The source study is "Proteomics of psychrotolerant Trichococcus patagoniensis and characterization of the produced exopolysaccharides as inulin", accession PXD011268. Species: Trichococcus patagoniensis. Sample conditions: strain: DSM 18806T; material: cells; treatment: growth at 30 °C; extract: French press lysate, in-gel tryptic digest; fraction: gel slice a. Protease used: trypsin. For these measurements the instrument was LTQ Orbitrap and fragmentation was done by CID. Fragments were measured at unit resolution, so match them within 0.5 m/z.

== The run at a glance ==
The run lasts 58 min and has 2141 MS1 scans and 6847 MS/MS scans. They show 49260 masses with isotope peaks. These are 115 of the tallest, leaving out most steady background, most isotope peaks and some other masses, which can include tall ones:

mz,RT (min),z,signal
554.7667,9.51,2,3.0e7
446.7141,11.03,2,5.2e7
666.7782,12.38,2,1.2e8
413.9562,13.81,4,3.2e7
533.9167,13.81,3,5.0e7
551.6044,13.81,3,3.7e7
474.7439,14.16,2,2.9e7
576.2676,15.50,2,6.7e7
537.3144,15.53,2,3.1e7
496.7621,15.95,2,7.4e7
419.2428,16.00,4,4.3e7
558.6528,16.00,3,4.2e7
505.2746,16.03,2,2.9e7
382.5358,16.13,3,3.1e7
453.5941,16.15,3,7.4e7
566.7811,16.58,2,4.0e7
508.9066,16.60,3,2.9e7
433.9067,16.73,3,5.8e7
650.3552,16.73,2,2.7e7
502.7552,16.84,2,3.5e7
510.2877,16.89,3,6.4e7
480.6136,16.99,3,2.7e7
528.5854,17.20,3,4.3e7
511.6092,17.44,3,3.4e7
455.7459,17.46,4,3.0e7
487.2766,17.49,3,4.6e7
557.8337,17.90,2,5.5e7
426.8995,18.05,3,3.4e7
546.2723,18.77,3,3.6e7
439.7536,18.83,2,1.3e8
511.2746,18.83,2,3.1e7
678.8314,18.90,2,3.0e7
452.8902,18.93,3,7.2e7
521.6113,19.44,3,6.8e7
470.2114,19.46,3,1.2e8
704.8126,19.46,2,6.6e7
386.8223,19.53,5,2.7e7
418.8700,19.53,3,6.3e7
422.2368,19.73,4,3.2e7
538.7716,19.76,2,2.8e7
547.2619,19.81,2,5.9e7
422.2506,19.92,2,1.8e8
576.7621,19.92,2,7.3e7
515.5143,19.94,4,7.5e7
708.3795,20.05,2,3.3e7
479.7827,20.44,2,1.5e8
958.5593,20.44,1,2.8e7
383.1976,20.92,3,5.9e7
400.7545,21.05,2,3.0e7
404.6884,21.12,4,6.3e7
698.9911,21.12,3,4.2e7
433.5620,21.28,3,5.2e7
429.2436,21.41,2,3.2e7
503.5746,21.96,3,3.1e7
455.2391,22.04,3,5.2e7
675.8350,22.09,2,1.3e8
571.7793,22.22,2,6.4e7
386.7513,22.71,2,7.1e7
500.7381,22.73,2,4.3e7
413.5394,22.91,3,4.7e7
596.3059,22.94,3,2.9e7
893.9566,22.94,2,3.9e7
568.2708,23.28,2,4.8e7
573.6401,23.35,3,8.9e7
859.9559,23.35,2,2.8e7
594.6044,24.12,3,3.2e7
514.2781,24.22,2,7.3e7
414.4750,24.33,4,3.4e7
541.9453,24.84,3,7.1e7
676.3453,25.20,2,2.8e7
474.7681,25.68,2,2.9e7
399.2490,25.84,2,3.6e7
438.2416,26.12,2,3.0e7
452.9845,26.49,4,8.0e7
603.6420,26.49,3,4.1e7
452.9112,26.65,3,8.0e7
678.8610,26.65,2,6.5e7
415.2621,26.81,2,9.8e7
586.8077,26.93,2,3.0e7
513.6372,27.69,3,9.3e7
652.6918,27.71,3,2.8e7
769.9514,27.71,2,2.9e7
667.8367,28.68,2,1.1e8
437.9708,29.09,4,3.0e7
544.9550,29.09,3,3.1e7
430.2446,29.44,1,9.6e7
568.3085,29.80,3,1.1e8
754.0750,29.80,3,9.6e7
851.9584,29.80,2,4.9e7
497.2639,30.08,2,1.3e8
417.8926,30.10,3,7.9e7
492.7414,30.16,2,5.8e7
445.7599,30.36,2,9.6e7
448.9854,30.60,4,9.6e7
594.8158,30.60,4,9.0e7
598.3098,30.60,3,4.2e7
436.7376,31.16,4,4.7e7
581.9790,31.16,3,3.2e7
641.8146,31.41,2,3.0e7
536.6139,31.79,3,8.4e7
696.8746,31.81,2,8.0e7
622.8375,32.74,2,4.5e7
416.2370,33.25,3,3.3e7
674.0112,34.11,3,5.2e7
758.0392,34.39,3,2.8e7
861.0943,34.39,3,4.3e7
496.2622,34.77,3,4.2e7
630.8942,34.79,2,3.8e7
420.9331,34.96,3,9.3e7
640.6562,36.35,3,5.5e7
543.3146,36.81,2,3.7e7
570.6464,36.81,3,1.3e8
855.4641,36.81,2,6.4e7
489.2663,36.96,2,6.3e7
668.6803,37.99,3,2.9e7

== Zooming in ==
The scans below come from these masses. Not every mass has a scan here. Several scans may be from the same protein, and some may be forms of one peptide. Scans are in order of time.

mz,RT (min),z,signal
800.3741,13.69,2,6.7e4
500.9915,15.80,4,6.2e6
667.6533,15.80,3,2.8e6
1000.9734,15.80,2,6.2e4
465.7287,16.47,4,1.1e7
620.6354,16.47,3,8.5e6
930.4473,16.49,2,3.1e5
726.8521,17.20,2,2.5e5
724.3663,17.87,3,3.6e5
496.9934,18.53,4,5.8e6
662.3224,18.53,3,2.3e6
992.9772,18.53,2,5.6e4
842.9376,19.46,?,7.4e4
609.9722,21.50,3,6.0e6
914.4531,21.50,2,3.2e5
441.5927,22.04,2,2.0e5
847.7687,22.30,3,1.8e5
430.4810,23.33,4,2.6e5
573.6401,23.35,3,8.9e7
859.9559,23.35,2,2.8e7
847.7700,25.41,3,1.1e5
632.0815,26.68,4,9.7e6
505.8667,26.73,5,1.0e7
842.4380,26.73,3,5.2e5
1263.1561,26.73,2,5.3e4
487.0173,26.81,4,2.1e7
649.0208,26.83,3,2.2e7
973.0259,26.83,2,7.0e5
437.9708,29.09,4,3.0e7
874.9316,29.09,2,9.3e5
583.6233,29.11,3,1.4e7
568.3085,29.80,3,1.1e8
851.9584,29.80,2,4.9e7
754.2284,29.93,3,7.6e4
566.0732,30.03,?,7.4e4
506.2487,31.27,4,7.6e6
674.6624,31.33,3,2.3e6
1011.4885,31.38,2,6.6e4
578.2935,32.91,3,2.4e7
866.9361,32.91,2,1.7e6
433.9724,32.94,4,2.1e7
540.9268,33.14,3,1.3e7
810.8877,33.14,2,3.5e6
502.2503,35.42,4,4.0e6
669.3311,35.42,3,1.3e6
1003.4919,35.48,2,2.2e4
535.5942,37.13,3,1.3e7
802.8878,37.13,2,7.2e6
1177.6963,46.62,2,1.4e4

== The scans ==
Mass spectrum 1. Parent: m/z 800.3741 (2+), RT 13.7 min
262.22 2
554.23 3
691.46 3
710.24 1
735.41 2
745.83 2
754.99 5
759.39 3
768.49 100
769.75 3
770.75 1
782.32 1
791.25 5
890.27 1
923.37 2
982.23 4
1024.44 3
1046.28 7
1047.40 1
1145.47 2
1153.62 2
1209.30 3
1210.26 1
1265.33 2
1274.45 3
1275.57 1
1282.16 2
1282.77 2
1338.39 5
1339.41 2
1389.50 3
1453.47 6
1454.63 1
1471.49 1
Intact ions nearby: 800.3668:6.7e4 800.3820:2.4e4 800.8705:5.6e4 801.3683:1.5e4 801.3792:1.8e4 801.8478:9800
Ranked matches:
1. M[Oxidation]AVEETGRGVYEDK - 0.99
Peak annotations:
1046.28: b10
1453.47: b13
1338.39: b12
791.25: parent-H2O 2+
1209.30: b11
554.23: y4
1024.44: y9
691.46: y12 2+
262.22: y2
1153.62: y10
1339.41: b12 M+1
1210.26: b11 M+1
1454.63: b13 M+1
890.27: b8
710.24: y6
1047.40: b10 M+1

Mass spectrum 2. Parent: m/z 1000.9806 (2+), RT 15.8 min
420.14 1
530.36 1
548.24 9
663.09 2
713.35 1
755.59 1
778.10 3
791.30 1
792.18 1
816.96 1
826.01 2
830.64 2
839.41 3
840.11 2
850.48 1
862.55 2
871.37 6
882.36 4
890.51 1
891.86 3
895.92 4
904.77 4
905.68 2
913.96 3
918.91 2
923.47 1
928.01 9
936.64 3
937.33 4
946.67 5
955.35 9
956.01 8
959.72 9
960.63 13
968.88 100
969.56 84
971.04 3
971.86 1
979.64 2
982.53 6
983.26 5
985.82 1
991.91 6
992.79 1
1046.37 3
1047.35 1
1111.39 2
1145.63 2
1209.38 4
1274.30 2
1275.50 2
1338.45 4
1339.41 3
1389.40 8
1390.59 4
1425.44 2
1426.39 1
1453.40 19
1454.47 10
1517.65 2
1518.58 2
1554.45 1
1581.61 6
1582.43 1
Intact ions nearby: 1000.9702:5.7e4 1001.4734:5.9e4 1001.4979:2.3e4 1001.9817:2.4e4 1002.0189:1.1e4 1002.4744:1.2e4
Relative to scan 1, the neutral mass is about 401.21 Da heavier. The peaks in common include that scan's b10, b11, b12 and b13. Shifted by that mass, divided by the ion's charge: scan 1's y4 to 955.35 (y7 here), y12 2+ to 891.86 (y15 2+ here).
Ranked matches:
1. M[Oxidation]AVEETGRGVYEDKC[Carbamidomethyl]IK - 0.99
Peak annotations:
1453.40: b13
1454.47: b13 M+1
548.24: y4
955.35: y7
991.91: parent-H2O 2+
871.37: b15 2+
1581.61: b14
1338.45: b12
1209.38: b11
937.33: y7-H2O
1046.37: b10
1339.41: b12 M+1
891.86: y15 2+
1582.43: b14 M+1
1047.35: b10 M+1
420.14: y3

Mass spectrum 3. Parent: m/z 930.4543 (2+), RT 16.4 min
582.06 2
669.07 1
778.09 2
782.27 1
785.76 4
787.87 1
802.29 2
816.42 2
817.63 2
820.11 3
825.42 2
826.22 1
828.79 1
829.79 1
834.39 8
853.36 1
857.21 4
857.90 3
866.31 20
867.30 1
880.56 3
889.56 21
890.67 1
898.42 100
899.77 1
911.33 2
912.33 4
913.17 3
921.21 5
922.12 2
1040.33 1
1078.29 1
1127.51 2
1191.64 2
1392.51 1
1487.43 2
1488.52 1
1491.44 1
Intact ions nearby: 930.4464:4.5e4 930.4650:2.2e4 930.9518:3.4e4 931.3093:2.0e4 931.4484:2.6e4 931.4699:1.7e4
Ranked matches:
1. KPM[Oxidation]M[Oxidation]TAKEEISNYTGK - 0.99
Peak annotations:
866.31: y15 2+
820.11: b7
1487.43: y13
802.29: b7-H2O
1488.52: y13 M+1

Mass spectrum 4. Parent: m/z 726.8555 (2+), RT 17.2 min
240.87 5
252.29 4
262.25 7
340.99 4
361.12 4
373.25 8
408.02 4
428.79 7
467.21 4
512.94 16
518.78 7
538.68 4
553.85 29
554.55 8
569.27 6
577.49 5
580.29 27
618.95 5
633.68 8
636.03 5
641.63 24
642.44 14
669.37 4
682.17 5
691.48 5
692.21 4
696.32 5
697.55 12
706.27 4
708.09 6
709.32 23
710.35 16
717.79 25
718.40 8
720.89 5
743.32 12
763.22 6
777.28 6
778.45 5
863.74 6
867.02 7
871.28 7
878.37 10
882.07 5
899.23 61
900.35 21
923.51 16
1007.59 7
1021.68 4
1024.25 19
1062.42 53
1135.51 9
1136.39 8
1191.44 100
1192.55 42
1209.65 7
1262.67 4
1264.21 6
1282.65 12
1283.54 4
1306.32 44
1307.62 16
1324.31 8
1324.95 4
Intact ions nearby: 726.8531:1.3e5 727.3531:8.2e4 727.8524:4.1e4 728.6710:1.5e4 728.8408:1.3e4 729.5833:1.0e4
Relative to scan 1, this peptide measures about 147.04 Da lighter. The peaks in common include that scan's y4 and y9. Moved by the same mass: that scan's b8 to 743.32 (b7 here), b10 to 899.23 (b9 here), b11 to 1062.42 (b10 here), b12 to 1191.44 (b11 here), b13 to 1306.32 (b12 here).
Ranked matches:
1. AVEETGRGVYEDK - 0.99
Peak annotations:
1191.44: b11
899.23: b9
1062.42: b10
1306.32: b12
1192.55: b11 M+1
553.85: y4
717.79: parent-H2O 2+
641.63: y11 2+
900.35: b9 M+1
1024.25: y9
923.51: y8
512.94: y9 2+
743.32: b7
1282.65: y11
1135.51: y10-H2O
569.27: b6-H2O
1283.54: y11 M+1
692.21: y6-H2O

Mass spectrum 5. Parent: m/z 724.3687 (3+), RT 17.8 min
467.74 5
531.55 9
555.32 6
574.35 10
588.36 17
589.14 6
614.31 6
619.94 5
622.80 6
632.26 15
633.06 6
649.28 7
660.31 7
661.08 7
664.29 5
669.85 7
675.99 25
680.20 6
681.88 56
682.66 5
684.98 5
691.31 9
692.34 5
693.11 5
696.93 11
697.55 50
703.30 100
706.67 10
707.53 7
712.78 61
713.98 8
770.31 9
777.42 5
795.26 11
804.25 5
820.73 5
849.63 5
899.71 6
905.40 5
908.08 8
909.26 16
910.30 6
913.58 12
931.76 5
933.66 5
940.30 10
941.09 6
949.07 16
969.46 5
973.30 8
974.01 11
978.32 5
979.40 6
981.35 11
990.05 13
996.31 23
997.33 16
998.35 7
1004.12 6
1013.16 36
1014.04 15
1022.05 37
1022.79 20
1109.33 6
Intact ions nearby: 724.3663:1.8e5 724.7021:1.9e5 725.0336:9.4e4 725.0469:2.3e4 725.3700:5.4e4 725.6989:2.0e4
Ranked matches:
1. KPMM[Oxidation]TAKEEISNYTGKAQK - 0.65
2. KPM[Oxidation]MTAKEEISNYTGKAQK - 0.35
Localization is not certain.
Peak annotations, taking the likeliest candidate:
681.88: y18 3+
1022.05: y18 2+
1013.16: b18 2+
996.31: y9
588.36: b10 2+
949.07: b17 2+
909.26: y8
997.33: y9 M+1
632.26: y6
913.58: b16 2+
795.26: y7
531.55: b9 2+
770.31: b13 2+
973.30: y17 2+
908.08: y16 2+
1109.33: y10
633.06: y6 M+1
910.30: y8 M+1
555.32: y10 2+
820.73: b14 2+
804.25: b7

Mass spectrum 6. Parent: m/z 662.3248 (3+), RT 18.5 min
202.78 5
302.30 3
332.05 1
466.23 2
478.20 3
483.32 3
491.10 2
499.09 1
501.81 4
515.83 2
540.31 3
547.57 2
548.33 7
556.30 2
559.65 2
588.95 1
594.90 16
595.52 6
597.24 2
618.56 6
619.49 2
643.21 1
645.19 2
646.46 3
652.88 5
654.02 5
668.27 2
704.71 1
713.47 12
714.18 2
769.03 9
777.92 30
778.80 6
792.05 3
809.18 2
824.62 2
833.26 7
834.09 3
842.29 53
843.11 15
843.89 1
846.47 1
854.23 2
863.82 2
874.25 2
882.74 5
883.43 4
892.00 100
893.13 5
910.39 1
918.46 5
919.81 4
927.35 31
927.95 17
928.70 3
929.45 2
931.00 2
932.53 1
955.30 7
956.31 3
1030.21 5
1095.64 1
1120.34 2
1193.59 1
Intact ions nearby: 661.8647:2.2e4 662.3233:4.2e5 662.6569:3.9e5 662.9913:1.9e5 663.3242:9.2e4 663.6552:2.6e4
Relative to scan 2, the neutral mass is about 15.99 Da lighter. Recurring here: scan 2's y4, y7 and y15 2+. Shifted by that mass: scan 2's b10 to 1030.21.
Ranked matches:
1. MAVEETGRGVYEDKC[Carbamidomethyl]IK - 0.99
Peak annotations:
892.00: y15 2+
842.29: y14 2+
927.35: y16 2+
777.92: y13 2+
594.90: y15 3+
713.47: y12 2+
769.03: y13-H2O 2+ or y13-NH3 2+
548.33: y4
955.30: y7
1030.21: b10
202.78: b2
919.81: b16 2+
478.20: y7 2+
792.05: y6
956.31: y7 M+1
466.23: b9 2+
645.19: y5-H2O
597.24: b11 2+
874.25: b8

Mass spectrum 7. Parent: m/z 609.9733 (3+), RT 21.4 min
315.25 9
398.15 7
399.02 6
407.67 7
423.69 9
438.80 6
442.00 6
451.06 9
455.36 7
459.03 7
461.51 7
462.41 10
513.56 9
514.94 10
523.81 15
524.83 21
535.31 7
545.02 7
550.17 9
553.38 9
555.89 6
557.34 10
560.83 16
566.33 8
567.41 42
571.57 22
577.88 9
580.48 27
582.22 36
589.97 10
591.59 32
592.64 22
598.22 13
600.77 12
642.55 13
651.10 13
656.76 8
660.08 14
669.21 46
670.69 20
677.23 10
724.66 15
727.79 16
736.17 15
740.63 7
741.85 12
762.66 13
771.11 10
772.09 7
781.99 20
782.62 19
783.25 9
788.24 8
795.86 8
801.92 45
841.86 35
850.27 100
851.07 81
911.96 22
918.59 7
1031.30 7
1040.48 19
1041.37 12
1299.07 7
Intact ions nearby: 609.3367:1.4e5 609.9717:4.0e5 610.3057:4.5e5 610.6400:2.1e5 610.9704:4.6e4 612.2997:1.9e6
Ranked matches:
1. KPMMTAKEEISNYTGK - 0.99
Peak annotations:
850.27: y15 2+
669.21: y6
801.92: y14 2+
567.41: y15 3+
582.22: y5
841.86: b15 2+
580.48: b10 2+
670.69: y12 2+
1040.48: y9
523.81: b9 2+
736.17: y13 2+
660.08: b6
762.66: b13 2+
1041.37: y9 M+1
788.24: b7
459.03: b8 2+

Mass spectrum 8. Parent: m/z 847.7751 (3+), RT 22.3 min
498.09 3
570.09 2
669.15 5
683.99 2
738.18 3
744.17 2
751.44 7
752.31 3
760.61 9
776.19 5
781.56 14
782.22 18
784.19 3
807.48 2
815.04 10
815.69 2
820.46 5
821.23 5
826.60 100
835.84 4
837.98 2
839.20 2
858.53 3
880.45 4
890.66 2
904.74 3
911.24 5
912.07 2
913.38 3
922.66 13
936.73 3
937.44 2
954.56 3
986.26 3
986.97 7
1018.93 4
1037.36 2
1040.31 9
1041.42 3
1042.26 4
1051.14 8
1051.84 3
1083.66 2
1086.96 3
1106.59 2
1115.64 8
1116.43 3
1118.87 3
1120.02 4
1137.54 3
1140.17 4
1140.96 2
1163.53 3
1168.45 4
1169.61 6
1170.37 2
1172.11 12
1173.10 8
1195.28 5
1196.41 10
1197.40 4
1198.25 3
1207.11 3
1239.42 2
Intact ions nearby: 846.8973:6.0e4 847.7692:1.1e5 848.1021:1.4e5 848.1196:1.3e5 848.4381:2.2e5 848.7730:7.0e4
Compared with scan 7, this peptide measures about 713.41 Da heavier. Shared peaks include that scan's y6 and y9. Shifted by that mass, divided by the ion's charge: scan 7's b13 2+ to 1118.87 (b19 2+ here).
Ranked matches:
1. VVLEEKKPMM[Oxidation]TAKEEISNYTGK - 0.65
2. VVLEEKKPM[Oxidation]MTAKEEISNYTGK - 0.35
Localization is not certain.
Peak annotations, taking the likeliest candidate:
826.60: b7
782.22: y7
781.56: y20 3+
922.66: y16 2+
1172.11: y20 2+
1040.31: y9
911.24: y8
669.15: y6
1168.45: y10
1041.42: y9 M+1
1118.87: b19 2+
912.07: y8 M+1
1239.42: y11
570.09: b5

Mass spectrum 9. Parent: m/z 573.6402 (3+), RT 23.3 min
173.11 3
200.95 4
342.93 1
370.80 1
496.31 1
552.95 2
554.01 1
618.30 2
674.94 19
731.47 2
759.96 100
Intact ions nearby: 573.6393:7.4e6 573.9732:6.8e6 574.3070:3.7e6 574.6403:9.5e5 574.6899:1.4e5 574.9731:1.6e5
Ranked matches:
1. TVGIIEDNKVDQIM[Oxidation]K - 0.90
Peak annotations:
759.96: y13 2+
674.94: y11 2+
200.95: b2
173.11: a2
618.30: y10 2+

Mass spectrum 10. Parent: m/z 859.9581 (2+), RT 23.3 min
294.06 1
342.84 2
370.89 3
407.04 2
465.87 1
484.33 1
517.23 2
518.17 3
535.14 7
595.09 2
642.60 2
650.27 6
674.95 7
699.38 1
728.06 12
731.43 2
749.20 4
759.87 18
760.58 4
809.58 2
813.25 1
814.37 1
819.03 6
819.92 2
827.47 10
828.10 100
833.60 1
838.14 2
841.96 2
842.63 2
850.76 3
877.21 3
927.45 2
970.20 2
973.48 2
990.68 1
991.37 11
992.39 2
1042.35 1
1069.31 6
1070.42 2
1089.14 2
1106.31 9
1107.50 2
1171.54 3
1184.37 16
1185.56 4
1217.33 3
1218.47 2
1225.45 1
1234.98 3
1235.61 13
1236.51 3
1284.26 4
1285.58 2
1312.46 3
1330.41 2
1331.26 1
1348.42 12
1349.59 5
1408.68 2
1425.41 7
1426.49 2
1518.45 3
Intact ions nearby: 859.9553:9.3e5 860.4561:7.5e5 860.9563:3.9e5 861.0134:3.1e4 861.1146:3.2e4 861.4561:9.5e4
Ranked matches:
1. TVGIIEDNKVDQIM[Oxidation]K - 0.99
Peak annotations:
759.87: y13 2+
1184.37: b11
1235.61: y10
728.06: b7
1348.42: y11
991.37: y8
1106.31: y9
535.14: y4
1425.41: b13
674.95: y11 2+
1069.31: b10
650.27: y5
1349.59: y11 M+1
1185.56: b11 M+1
749.20: y6
370.89: b4
1312.46: b12
850.76: parent-H2O 2+
1217.33: y10-H2O
877.21: y7
518.17: y4-NH3
1518.45: y13
1236.51: y10 M+1
1070.42: b10 M+1
517.23: y4-H2O
1218.47: y10-H2O M+1
1426.49: b13 M+1
1107.50: y9 M+1
992.39: y8 M+1

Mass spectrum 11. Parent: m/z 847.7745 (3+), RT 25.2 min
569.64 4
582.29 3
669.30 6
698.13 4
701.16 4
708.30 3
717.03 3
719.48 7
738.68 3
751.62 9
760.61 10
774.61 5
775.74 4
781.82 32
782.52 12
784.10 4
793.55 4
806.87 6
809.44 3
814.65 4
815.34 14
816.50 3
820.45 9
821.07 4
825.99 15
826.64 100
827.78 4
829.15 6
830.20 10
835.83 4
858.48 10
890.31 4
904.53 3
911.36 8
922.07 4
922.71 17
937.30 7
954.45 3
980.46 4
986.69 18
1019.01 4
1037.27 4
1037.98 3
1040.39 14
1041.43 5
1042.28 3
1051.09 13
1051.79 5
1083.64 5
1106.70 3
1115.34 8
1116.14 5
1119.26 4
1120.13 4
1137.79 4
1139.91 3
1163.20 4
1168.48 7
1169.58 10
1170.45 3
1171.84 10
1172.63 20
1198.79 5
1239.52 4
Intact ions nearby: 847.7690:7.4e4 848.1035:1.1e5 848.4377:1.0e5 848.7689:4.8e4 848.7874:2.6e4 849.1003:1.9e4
Against scan 7, the neutral mass is about 713.40 Da heavier. Shared peaks include scan 7's y5, y6 and y9.
Ranked matches:
1. VVLEEKKPM[Oxidation]MTAKEEISNYTGK - 0.50
2. VVLEEKKPMM[Oxidation]TAKEEISNYTGK - 0.50
Localization is not certain.
Peak annotations, taking the likeliest candidate:
826.64: b7
781.82: y20 3+
986.69: y17 2+
922.71: y16 2+
1040.39: y9
1051.09: y18 2+
782.52: y7
1169.58: b20 2+
1171.84: y20 2+
858.48: y15 2+
751.62: b13 2+
1115.34: y19 2+
911.36: y8
1168.48: y10
669.30: y6
1041.43: y9 M+1
827.78: b7 M+1
1239.52: y11
582.29: y5

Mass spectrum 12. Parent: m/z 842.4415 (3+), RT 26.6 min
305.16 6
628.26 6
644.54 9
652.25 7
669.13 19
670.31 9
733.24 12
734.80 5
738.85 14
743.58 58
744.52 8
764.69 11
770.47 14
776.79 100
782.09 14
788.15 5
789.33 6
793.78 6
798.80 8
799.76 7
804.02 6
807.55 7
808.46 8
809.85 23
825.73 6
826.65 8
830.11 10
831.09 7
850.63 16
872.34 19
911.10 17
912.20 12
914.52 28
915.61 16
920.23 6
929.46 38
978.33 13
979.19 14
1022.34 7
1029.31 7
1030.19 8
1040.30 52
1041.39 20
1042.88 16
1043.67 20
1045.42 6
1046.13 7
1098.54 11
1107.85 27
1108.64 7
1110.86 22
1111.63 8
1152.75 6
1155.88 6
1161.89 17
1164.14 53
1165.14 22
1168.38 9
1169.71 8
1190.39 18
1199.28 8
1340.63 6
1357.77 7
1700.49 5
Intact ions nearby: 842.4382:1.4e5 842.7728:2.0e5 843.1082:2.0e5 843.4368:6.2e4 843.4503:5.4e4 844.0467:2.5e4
Relative to scan 7, the neutral mass is about 697.40 Da heavier. Recurring here: scan 7's y6, y9 and y15 2+. Shifted by that mass, divided by the ion's charge: that scan's b9 2+ to 872.34 (b15 2+ here), b10 2+ to 929.46 (b16 2+ here), b15 2+ to 1190.39 (b21 2+ here).
Ranked matches:
1. VVLEEKKPMMTAKEEISNYTGK - 0.99
Peak annotations:
776.79: y20 3+
743.58: b13 2+
1164.14: y20 2+
1040.30: y9
929.46: b16 2+
914.52: y16 2+
1107.85: y19 2+
1110.86: b19 2+
1041.39: y9 M+1
669.13: y6
872.34: b15 2+
1190.39: b21 2+
1161.89: b20 2+
911.10: y8
850.63: y15 2+
1042.88: y18 2+
782.09: y7
738.85: y19 3+
978.33: y17 2+
912.20: y8 M+1
1098.54: y19-H2O 2+
1168.38: y10
670.31: y6 M+1
798.80: b14-H2O 2+
1022.34: y9-H2O
1029.31: b18 2+
305.16: y3

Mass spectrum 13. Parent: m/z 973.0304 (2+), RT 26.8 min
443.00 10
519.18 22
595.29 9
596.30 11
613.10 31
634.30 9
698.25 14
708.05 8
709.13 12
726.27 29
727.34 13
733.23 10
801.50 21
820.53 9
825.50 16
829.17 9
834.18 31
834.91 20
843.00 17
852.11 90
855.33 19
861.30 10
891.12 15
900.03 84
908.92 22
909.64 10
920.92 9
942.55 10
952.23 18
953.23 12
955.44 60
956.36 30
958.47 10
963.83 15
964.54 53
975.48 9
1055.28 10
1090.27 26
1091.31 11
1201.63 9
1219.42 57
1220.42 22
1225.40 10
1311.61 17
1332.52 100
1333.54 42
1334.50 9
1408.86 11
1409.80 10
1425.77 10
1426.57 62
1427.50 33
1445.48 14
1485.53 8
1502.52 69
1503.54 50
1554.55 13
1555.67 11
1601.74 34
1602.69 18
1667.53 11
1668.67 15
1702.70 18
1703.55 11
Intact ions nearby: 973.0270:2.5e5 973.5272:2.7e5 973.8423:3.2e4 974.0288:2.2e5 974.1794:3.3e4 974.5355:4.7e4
Ranked matches:
1. NKTVGIIEDNKVDQIMK - 0.99
Peak annotations:
1332.52: y11
852.11: y15 2+
900.03: b16 2+
1502.52: y13
1426.57: b13
1219.42: y10
1503.54: y13 M+1
1333.54: y11 M+1
1601.74: y14
1427.50: b13 M+1
613.10: b6
726.27: b7
1090.27: y9
1220.42: y10 M+1
519.18: y4
801.50: y14 2+
855.33: b8
1702.70: y15
1602.69: y14 M+1
1311.61: b12
963.83: parent-H2O 2+
698.25: a7
1445.48: y12
727.34: b7 M+1
1554.55: b14
596.30: b6-NH3
1555.67: b14 M+1
1703.55: y15 M+1
1091.31: y9 M+1
733.23: y6
861.30: y7
443.00: b4
975.48: y8
634.30: y5

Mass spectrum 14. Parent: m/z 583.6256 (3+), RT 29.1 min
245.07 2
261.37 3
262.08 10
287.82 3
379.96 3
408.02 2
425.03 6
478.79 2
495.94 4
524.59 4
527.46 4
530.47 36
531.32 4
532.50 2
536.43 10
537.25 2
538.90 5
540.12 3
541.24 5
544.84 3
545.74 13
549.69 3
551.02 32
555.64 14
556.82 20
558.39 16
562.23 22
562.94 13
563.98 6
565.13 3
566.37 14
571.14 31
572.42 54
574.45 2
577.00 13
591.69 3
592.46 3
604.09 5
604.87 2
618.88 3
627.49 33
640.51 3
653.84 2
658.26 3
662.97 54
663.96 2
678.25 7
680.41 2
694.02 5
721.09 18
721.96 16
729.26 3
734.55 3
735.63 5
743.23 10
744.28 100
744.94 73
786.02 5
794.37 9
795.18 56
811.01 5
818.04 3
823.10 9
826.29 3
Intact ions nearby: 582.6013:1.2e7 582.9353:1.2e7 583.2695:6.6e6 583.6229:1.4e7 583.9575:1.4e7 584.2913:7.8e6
Ranked matches:
1. NM[Oxidation]YAAENIWHSIRK - 0.99
Peak annotations:
744.28: y12 2+
662.97: y11 2+
627.49: y10 2+
555.64: b9 2+
545.74: y13 3+
262.08: b2
678.25: b6-H2O
425.03: b3
527.46: y8 2+
640.51: y5
818.04: y13 2+
245.07: b2-NH3

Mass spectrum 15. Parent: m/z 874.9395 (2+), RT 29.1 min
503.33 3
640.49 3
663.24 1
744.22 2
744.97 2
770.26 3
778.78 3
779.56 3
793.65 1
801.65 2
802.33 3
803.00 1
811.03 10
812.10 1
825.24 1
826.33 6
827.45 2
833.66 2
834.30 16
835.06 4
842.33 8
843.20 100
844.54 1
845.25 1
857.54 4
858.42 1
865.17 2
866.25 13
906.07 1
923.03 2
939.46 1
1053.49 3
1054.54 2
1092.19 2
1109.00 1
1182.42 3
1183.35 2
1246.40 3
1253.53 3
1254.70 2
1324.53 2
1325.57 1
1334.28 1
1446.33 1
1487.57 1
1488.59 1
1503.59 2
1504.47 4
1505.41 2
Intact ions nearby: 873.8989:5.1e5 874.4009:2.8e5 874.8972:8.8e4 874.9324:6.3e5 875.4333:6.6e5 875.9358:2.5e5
Ranked matches:
1. NM[Oxidation]YAAENIWHSIRK - 0.99
Peak annotations:
826.33: y6
640.49: y5
1253.53: y10
503.33: y4
1246.40: b10
1053.49: y8
1182.42: y9
744.22: y12 2+
1183.35: y9 M+1
827.45: y6 M+1
1254.70: y10 M+1
1054.54: y8 M+1

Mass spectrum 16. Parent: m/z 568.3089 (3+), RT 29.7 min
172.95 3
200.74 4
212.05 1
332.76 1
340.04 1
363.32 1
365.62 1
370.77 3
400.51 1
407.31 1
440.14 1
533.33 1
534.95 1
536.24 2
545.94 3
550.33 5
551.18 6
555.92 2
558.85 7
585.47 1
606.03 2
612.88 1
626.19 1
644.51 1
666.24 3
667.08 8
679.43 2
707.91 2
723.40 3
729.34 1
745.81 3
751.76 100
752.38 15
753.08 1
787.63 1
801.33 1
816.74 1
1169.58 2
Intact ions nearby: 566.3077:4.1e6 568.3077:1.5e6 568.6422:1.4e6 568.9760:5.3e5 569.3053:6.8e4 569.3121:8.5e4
Ranked matches:
1. TVGIIEDNKVDQIMK - 0.90
Peak annotations:
751.76: y13 2+
667.08: y11 2+
545.94: y9 2+
172.95: a2
723.40: y12 2+

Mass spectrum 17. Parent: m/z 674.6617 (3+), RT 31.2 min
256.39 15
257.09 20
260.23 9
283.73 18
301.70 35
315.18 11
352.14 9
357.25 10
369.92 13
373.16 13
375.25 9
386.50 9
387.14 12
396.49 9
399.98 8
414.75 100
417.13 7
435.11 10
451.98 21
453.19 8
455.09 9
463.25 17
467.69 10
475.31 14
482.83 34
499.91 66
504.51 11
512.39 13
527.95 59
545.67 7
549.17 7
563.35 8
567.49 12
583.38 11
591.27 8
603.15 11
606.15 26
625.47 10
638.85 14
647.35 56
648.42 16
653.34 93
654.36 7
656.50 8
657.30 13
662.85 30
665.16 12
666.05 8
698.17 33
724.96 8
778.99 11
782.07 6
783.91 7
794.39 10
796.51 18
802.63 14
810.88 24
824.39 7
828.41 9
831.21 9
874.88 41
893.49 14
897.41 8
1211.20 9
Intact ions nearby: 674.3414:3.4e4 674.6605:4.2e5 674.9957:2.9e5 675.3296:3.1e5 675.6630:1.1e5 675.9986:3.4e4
Ranked matches:
1. C[Carbamidomethyl]IKNM[Oxidation]YAAENIWHSIR - 0.99
Peak annotations:
527.95: y8 2+
874.88: y14 2+
698.17: y5
662.85: b11 2+
606.15: b10 2+
810.88: y13 2+
463.25: y7 2+
512.39: y4
375.25: y3
352.14: y8 3+
1211.20: b10
897.41: b7
563.35: y9 2+
824.39: b13 2+
549.17: b9 2+

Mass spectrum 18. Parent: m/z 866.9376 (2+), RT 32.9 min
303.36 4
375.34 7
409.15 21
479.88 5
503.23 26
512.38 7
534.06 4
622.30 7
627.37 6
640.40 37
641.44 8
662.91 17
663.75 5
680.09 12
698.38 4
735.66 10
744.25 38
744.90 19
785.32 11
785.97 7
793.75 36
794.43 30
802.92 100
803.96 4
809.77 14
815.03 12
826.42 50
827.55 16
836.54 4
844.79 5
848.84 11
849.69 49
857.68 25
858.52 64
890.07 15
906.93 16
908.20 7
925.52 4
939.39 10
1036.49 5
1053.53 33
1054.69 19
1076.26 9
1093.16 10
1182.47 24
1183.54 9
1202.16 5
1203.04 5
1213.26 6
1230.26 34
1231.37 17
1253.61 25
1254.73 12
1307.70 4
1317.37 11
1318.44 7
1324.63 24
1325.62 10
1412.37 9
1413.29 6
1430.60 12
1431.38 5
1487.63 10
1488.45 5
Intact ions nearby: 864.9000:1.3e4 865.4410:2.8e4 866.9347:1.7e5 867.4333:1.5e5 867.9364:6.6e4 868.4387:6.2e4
Relative to scan 14, this peptide measures about 15.99 Da lighter. Recurring here: that scan's y5, y10 2+, y11 2+ and y12 2+. Shifted by that mass, divided by the ion's charge: scan 14's b3 to 409.15, y13 2+ to 809.77.
Ranked matches:
1. NMYAAENIWHSIRK - 0.99
Peak annotations:
826.42: y6
744.25: y12 2+
640.40: y5
793.75: b13 2+
1230.26: b10
1053.53: y8
794.43: b7
503.23: y4
857.68: parent-H2O 2+
1253.61: y10
1182.47: y9
1324.63: y11
409.15: b3
1054.69: y8 M+1
662.91: y11 2+
1231.37: b10 M+1
827.55: y6 M+1
809.77: y13 2+
1254.73: y10 M+1
680.09: b6
1430.60: b12
1317.37: b11
939.39: y7
1487.63: y12
1325.62: y11 M+1
1076.26: b9-NH3
1183.54: y9 M+1
641.44: y5 M+1
1318.44: b11 M+1
622.30: y5-H2O
1213.26: b10-NH3
627.37: y10 2+
479.88: b4
1488.45: y12 M+1
1036.49: y8-NH3
303.36: y2
1307.70: y11-NH3
534.06: b5-NH3

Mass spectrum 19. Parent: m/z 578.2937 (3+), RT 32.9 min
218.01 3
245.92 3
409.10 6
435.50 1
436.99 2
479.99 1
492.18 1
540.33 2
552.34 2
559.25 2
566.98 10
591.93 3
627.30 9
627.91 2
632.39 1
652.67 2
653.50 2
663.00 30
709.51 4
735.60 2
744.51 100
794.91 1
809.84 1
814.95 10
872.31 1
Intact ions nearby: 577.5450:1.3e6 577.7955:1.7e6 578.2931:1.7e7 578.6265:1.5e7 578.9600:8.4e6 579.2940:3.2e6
Same neutral mass as scan 18, at another charge and at about the same time. Shared peaks include that scan's b3, y10 2+, y11 2+ and y12 2+.
Ranked matches:
1. NMYAAENIWHSIRK - 0.90
Peak annotations:
744.51: y12 2+
663.00: y11 2+
627.30: y10 2+
409.10: b3
245.92: b2
591.93: y9 2+
218.01: a2

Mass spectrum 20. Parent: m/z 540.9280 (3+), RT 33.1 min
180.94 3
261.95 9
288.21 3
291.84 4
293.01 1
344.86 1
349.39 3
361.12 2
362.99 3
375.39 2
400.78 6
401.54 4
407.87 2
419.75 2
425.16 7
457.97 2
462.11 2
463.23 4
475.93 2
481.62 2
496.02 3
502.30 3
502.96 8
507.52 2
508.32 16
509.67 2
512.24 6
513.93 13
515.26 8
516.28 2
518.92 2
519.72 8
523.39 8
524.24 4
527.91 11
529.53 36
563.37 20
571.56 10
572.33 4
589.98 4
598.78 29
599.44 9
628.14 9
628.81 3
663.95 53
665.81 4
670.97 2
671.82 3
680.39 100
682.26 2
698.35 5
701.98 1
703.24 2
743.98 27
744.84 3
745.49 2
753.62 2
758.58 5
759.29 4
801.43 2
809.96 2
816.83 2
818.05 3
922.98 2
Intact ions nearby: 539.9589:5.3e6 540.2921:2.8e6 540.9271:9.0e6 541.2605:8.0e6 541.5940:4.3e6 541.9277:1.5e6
Relative to scan 14, the neutral mass is about 128.09 Da lighter. The peaks in common include that scan's b2 and b3. Shifted by that mass, divided by the ion's charge: scan 14's y5 to 512.24 (y4 here), y8 2+ to 463.23 (y7 2+ here), y10 2+ to 563.37 (y9 2+ here), y11 2+ to 598.78 (y10 2+ here), y12 2+ to 680.39 (y11 2+ here).
Ranked matches:
1. NM[Oxidation]YAAENIWHSIR - 0.99
Peak annotations:
680.39: y11 2+
598.78: y10 2+
563.37: y9 2+
527.91: y8 2+
261.95: b2
425.16: b3
512.24: y4
698.35: y5
463.23: y7 2+
288.21: y2
496.02: b4

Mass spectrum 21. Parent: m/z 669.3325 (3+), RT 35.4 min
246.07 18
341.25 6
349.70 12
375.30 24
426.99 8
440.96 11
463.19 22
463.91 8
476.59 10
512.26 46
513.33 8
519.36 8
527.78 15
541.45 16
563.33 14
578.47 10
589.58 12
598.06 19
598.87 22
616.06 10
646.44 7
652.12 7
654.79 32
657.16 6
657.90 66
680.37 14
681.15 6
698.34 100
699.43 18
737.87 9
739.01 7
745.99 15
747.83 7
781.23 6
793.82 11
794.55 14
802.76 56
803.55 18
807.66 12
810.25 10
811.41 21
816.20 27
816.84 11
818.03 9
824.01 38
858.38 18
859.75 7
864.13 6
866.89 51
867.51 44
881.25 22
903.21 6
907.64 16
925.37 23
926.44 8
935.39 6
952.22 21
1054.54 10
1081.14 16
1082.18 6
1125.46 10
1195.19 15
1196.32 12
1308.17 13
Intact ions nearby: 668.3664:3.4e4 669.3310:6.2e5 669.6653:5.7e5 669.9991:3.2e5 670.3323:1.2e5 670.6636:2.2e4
Relative to scan 17, this peptide measures about 15.99 Da lighter. The peaks in common include scan 17's y3, y4, y5, y7 2+, y8 2+ and y9 2+. Shifted by that mass, divided by the ion's charge: scan 17's b7 to 881.25, b9 2+ to 541.45, b10 2+ to 598.06, b11 2+ to 654.79, b13 2+ to 816.20.
Ranked matches:
1. C[Carbamidomethyl]IKNMYAAENIWHSIR - 0.99
Peak annotations:
698.34: y5
802.76: y13 2+
866.89: y14 2+
512.26: y4
654.79: b11 2+
816.20: b13 2+
375.30: y3
925.37: y7
463.19: y7 2+
598.87: y10 2+
881.25: b7
952.22: b8
811.41: y6
598.06: b10 2+
699.43: y5 M+1
246.07: a2
541.45: b9 2+
527.78: y8 2+
745.99: y12 2+
680.37: y11 2+ or y5-H2O
563.33: y9 2+
349.70: y5 2+
810.25: b6
1054.54: y8
616.06: y15 3+
476.59: b8 2+
578.47: y14 3+
1125.46: y9
926.44: y7 M+1
513.33: y4 M+1
859.75: b14 2+
747.83: b12 2+
935.39: b8-NH3

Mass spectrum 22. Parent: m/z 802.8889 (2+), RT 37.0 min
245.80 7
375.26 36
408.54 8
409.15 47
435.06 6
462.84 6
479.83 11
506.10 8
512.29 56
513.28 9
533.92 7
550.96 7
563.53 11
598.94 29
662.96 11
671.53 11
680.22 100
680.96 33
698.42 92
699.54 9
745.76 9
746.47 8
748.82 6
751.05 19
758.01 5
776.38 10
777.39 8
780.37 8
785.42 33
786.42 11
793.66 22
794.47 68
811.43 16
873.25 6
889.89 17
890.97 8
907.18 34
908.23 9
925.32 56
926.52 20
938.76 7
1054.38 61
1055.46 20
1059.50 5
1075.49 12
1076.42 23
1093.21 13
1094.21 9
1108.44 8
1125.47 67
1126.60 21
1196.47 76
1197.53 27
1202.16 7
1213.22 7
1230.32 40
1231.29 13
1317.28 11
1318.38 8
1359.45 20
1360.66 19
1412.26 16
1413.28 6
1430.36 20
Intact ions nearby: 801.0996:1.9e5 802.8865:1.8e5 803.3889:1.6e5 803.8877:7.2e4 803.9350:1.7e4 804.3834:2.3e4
Compared with scan 20, the neutral mass is about 16.00 Da lighter. Shared peaks include scan 20's y4, y5, y9 2+ and y10 2+. Shifted by that mass: that scan's b2 to 245.80, b3 to 409.15, b4 to 479.83.
Ranked matches:
1. NMYAAENIWHSIR - 0.99
Peak annotations:
680.22: b6 or y11 2+
698.42: y5
1196.47: y10
1125.47: y9
1054.38: y8
925.32: y7
512.29: y4
409.15: b3
1230.32: b10
375.26: y3
907.18: b8
598.94: y10 2+
1197.53: y10 M+1
1076.42: b9-NH3
793.66: parent-H2O 2+
1126.60: y9 M+1
1359.45: y11
926.52: y7 M+1
1055.46: y8 M+1
1430.36: b12
811.43: y6
1231.29: b10 M+1
1093.21: b9
1075.49: b9-H2O
1317.28: b11
563.53: y9 2+
479.83: b4
1094.21: b9 M+1
745.76: y12 2+
908.23: b8 M+1
699.54: y5 M+1
513.28: y4 M+1
1108.44: y9-NH3
1318.38: b11 M+1
550.96: b5
245.80: b2
533.92: b5-NH3
1213.22: b10-NH3

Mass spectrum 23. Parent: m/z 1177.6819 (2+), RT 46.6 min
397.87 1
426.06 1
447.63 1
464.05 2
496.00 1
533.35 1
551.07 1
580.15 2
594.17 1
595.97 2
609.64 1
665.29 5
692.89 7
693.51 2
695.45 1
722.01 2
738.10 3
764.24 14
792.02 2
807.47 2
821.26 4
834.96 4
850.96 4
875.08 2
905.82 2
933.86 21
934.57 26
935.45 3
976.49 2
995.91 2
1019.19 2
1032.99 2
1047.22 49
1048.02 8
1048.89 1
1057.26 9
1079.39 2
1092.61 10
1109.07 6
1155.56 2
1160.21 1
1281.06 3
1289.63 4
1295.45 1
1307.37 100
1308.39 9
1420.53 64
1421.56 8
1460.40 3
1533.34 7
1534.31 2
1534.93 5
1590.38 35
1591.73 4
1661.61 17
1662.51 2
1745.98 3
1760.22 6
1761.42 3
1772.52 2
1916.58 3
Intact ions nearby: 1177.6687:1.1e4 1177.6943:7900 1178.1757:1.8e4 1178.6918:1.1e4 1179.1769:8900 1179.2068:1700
Ranked matches:
1. VAAPVGVVAGIIPTTNPTSTTIFK - 0.90
Peak annotations:
1307.37: y12
1420.53: y13
1047.22: b12
1590.38: y15
934.57: b11
1661.61: y16
764.24: b9
1092.61: y22 2+
1308.39: y12 M+1
1057.26: y21 2+
1421.56: y13 M+1
665.29: a8
821.26: b10
1289.63: y12-H2O
1460.40: b16
935.45: b11 M+1
1745.98: b19
1662.51: y16 M+1

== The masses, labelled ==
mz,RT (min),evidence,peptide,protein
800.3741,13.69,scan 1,M[Oxidation]AVEETGRGVYEDK,Aldehyde-alcohol dehydrogenase (A0A2T5I843)
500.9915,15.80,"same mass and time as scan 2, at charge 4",M[Oxidation]AVEETGRGVYEDKC[Carbamidomethyl]IK,Aldehyde-alcohol dehydrogenase (A0A2T5I843)
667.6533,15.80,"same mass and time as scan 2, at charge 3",M[Oxidation]AVEETGRGVYEDKC[Carbamidomethyl]IK,Aldehyde-alcohol dehydrogenase (A0A2T5I843)
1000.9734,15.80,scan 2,M[Oxidation]AVEETGRGVYEDKC[Carbamidomethyl]IK,Aldehyde-alcohol dehydrogenase (A0A2T5I843)
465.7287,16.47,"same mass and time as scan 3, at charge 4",KPM[Oxidation]M[Oxidation]TAKEEISNYTGK,Aldehyde-alcohol dehydrogenase (A0A2T5I843)
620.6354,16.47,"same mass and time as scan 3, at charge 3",KPM[Oxidation]M[Oxidation]TAKEEISNYTGK,Aldehyde-alcohol dehydrogenase (A0A2T5I843)
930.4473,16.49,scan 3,KPM[Oxidation]M[Oxidation]TAKEEISNYTGK,Aldehyde-alcohol dehydrogenase (A0A2T5I843)
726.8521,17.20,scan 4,AVEETGRGVYEDK,Aldehyde-alcohol dehydrogenase (A0A2T5I843)
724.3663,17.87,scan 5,KPMM[Oxidation]TAKEEISNYTGKAQK (site uncertain),Aldehyde-alcohol dehydrogenase (A0A2T5I843)
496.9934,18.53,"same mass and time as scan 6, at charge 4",MAVEETGRGVYEDKC[Carbamidomethyl]IK,Aldehyde-alcohol dehydrogenase (A0A2T5I843)
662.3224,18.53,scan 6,MAVEETGRGVYEDKC[Carbamidomethyl]IK,Aldehyde-alcohol dehydrogenase (A0A2T5I843)
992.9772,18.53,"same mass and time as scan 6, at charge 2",MAVEETGRGVYEDKC[Carbamidomethyl]IK,Aldehyde-alcohol dehydrogenase (A0A2T5I843)
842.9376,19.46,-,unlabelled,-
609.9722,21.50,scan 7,KPMMTAKEEISNYTGK,Aldehyde-alcohol dehydrogenase (A0A2T5I843)
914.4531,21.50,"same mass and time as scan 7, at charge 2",KPMMTAKEEISNYTGK,Aldehyde-alcohol dehydrogenase (A0A2T5I843)
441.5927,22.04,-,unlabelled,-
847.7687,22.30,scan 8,VVLEEKKPMM[Oxidation]TAKEEISNYTGK (site uncertain),Aldehyde-alcohol dehydrogenase (A0A2T5I843)
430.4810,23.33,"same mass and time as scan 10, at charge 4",TVGIIEDNKVDQIM[Oxidation]K,Aldehyde-alcohol dehydrogenase (A0A2T5I843)
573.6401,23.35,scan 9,TVGIIEDNKVDQIM[Oxidation]K,Aldehyde-alcohol dehydrogenase (A0A2T5I843)
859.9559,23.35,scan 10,TVGIIEDNKVDQIM[Oxidation]K,Aldehyde-alcohol dehydrogenase (A0A2T5I843)
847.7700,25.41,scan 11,VVLEEKKPM[Oxidation]MTAKEEISNYTGK (site uncertain),Aldehyde-alcohol dehydrogenase (A0A2T5I843)
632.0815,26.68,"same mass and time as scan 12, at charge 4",VVLEEKKPMMTAKEEISNYTGK,Aldehyde-alcohol dehydrogenase (A0A2T5I843)
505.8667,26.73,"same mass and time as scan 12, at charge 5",VVLEEKKPMMTAKEEISNYTGK,Aldehyde-alcohol dehydrogenase (A0A2T5I843)
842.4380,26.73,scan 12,VVLEEKKPMMTAKEEISNYTGK,Aldehyde-alcohol dehydrogenase (A0A2T5I843)
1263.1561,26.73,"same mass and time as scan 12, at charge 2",VVLEEKKPMMTAKEEISNYTGK,Aldehyde-alcohol dehydrogenase (A0A2T5I843)
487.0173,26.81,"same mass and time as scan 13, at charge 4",NKTVGIIEDNKVDQIMK,Aldehyde-alcohol dehydrogenase (A0A2T5I843)
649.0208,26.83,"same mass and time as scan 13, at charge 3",NKTVGIIEDNKVDQIMK,Aldehyde-alcohol dehydrogenase (A0A2T5I843)
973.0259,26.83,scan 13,NKTVGIIEDNKVDQIMK,Aldehyde-alcohol dehydrogenase (A0A2T5I843)
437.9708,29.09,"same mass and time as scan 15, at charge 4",NM[Oxidation]YAAENIWHSIRK,Aldehyde-alcohol dehydrogenase (A0A2T5I843)
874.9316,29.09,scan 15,NM[Oxidation]YAAENIWHSIRK,Aldehyde-alcohol dehydrogenase (A0A2T5I843)
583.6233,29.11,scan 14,NM[Oxidation]YAAENIWHSIRK,Aldehyde-alcohol dehydrogenase (A0A2T5I843)
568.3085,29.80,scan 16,TVGIIEDNKVDQIMK,Aldehyde-alcohol dehydrogenase (A0A2T5I843)
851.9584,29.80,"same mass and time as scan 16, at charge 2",TVGIIEDNKVDQIMK,Aldehyde-alcohol dehydrogenase (A0A2T5I843)
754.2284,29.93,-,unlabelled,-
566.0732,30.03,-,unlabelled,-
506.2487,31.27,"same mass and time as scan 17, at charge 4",C[Carbamidomethyl]IKNM[Oxidation]YAAENIWHSIR,Aldehyde-alcohol dehydrogenase (A0A2T5I843)
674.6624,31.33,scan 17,C[Carbamidomethyl]IKNM[Oxidation]YAAENIWHSIR,Aldehyde-alcohol dehydrogenase (A0A2T5I843)
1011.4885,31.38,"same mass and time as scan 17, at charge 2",C[Carbamidomethyl]IKNM[Oxidation]YAAENIWHSIR,Aldehyde-alcohol dehydrogenase (A0A2T5I843)
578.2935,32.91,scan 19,NMYAAENIWHSIRK,Aldehyde-alcohol dehydrogenase (A0A2T5I843)
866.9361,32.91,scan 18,NMYAAENIWHSIRK,Aldehyde-alcohol dehydrogenase (A0A2T5I843)
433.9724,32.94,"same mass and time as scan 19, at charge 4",NMYAAENIWHSIRK,Aldehyde-alcohol dehydrogenase (A0A2T5I843)
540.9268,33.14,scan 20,NM[Oxidation]YAAENIWHSIR,Aldehyde-alcohol dehydrogenase (A0A2T5I843)
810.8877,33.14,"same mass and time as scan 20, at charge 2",NM[Oxidation]YAAENIWHSIR,Aldehyde-alcohol dehydrogenase (A0A2T5I843)
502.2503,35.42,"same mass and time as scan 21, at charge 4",C[Carbamidomethyl]IKNMYAAENIWHSIR,Aldehyde-alcohol dehydrogenase (A0A2T5I843)
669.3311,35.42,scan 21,C[Carbamidomethyl]IKNMYAAENIWHSIR,Aldehyde-alcohol dehydrogenase (A0A2T5I843)
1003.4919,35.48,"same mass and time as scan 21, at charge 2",C[Carbamidomethyl]IKNMYAAENIWHSIR,Aldehyde-alcohol dehydrogenase (A0A2T5I843)
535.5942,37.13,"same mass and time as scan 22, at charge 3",NMYAAENIWHSIR,Aldehyde-alcohol dehydrogenase (A0A2T5I843)
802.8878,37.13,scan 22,NMYAAENIWHSIR,Aldehyde-alcohol dehydrogenase (A0A2T5I843)
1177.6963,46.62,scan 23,VAAPVGVVAGIIPTTNPTSTTIFK,Aldehyde-alcohol dehydrogenase (A0A2T5I843)

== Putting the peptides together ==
- Scans 1, 2, 3, 4, 5, 6, 7, 8, 9, 10, 11, 12, 13, 14, 15, 16, 17, 18, 19, 20, 21, 22 and 23: 12 peptides of Aldehyde-alcohol dehydrogenase (C8U37_1337, A0A2T5I843). These scans cover residues 6-30 and 64-135 of its 867 residues.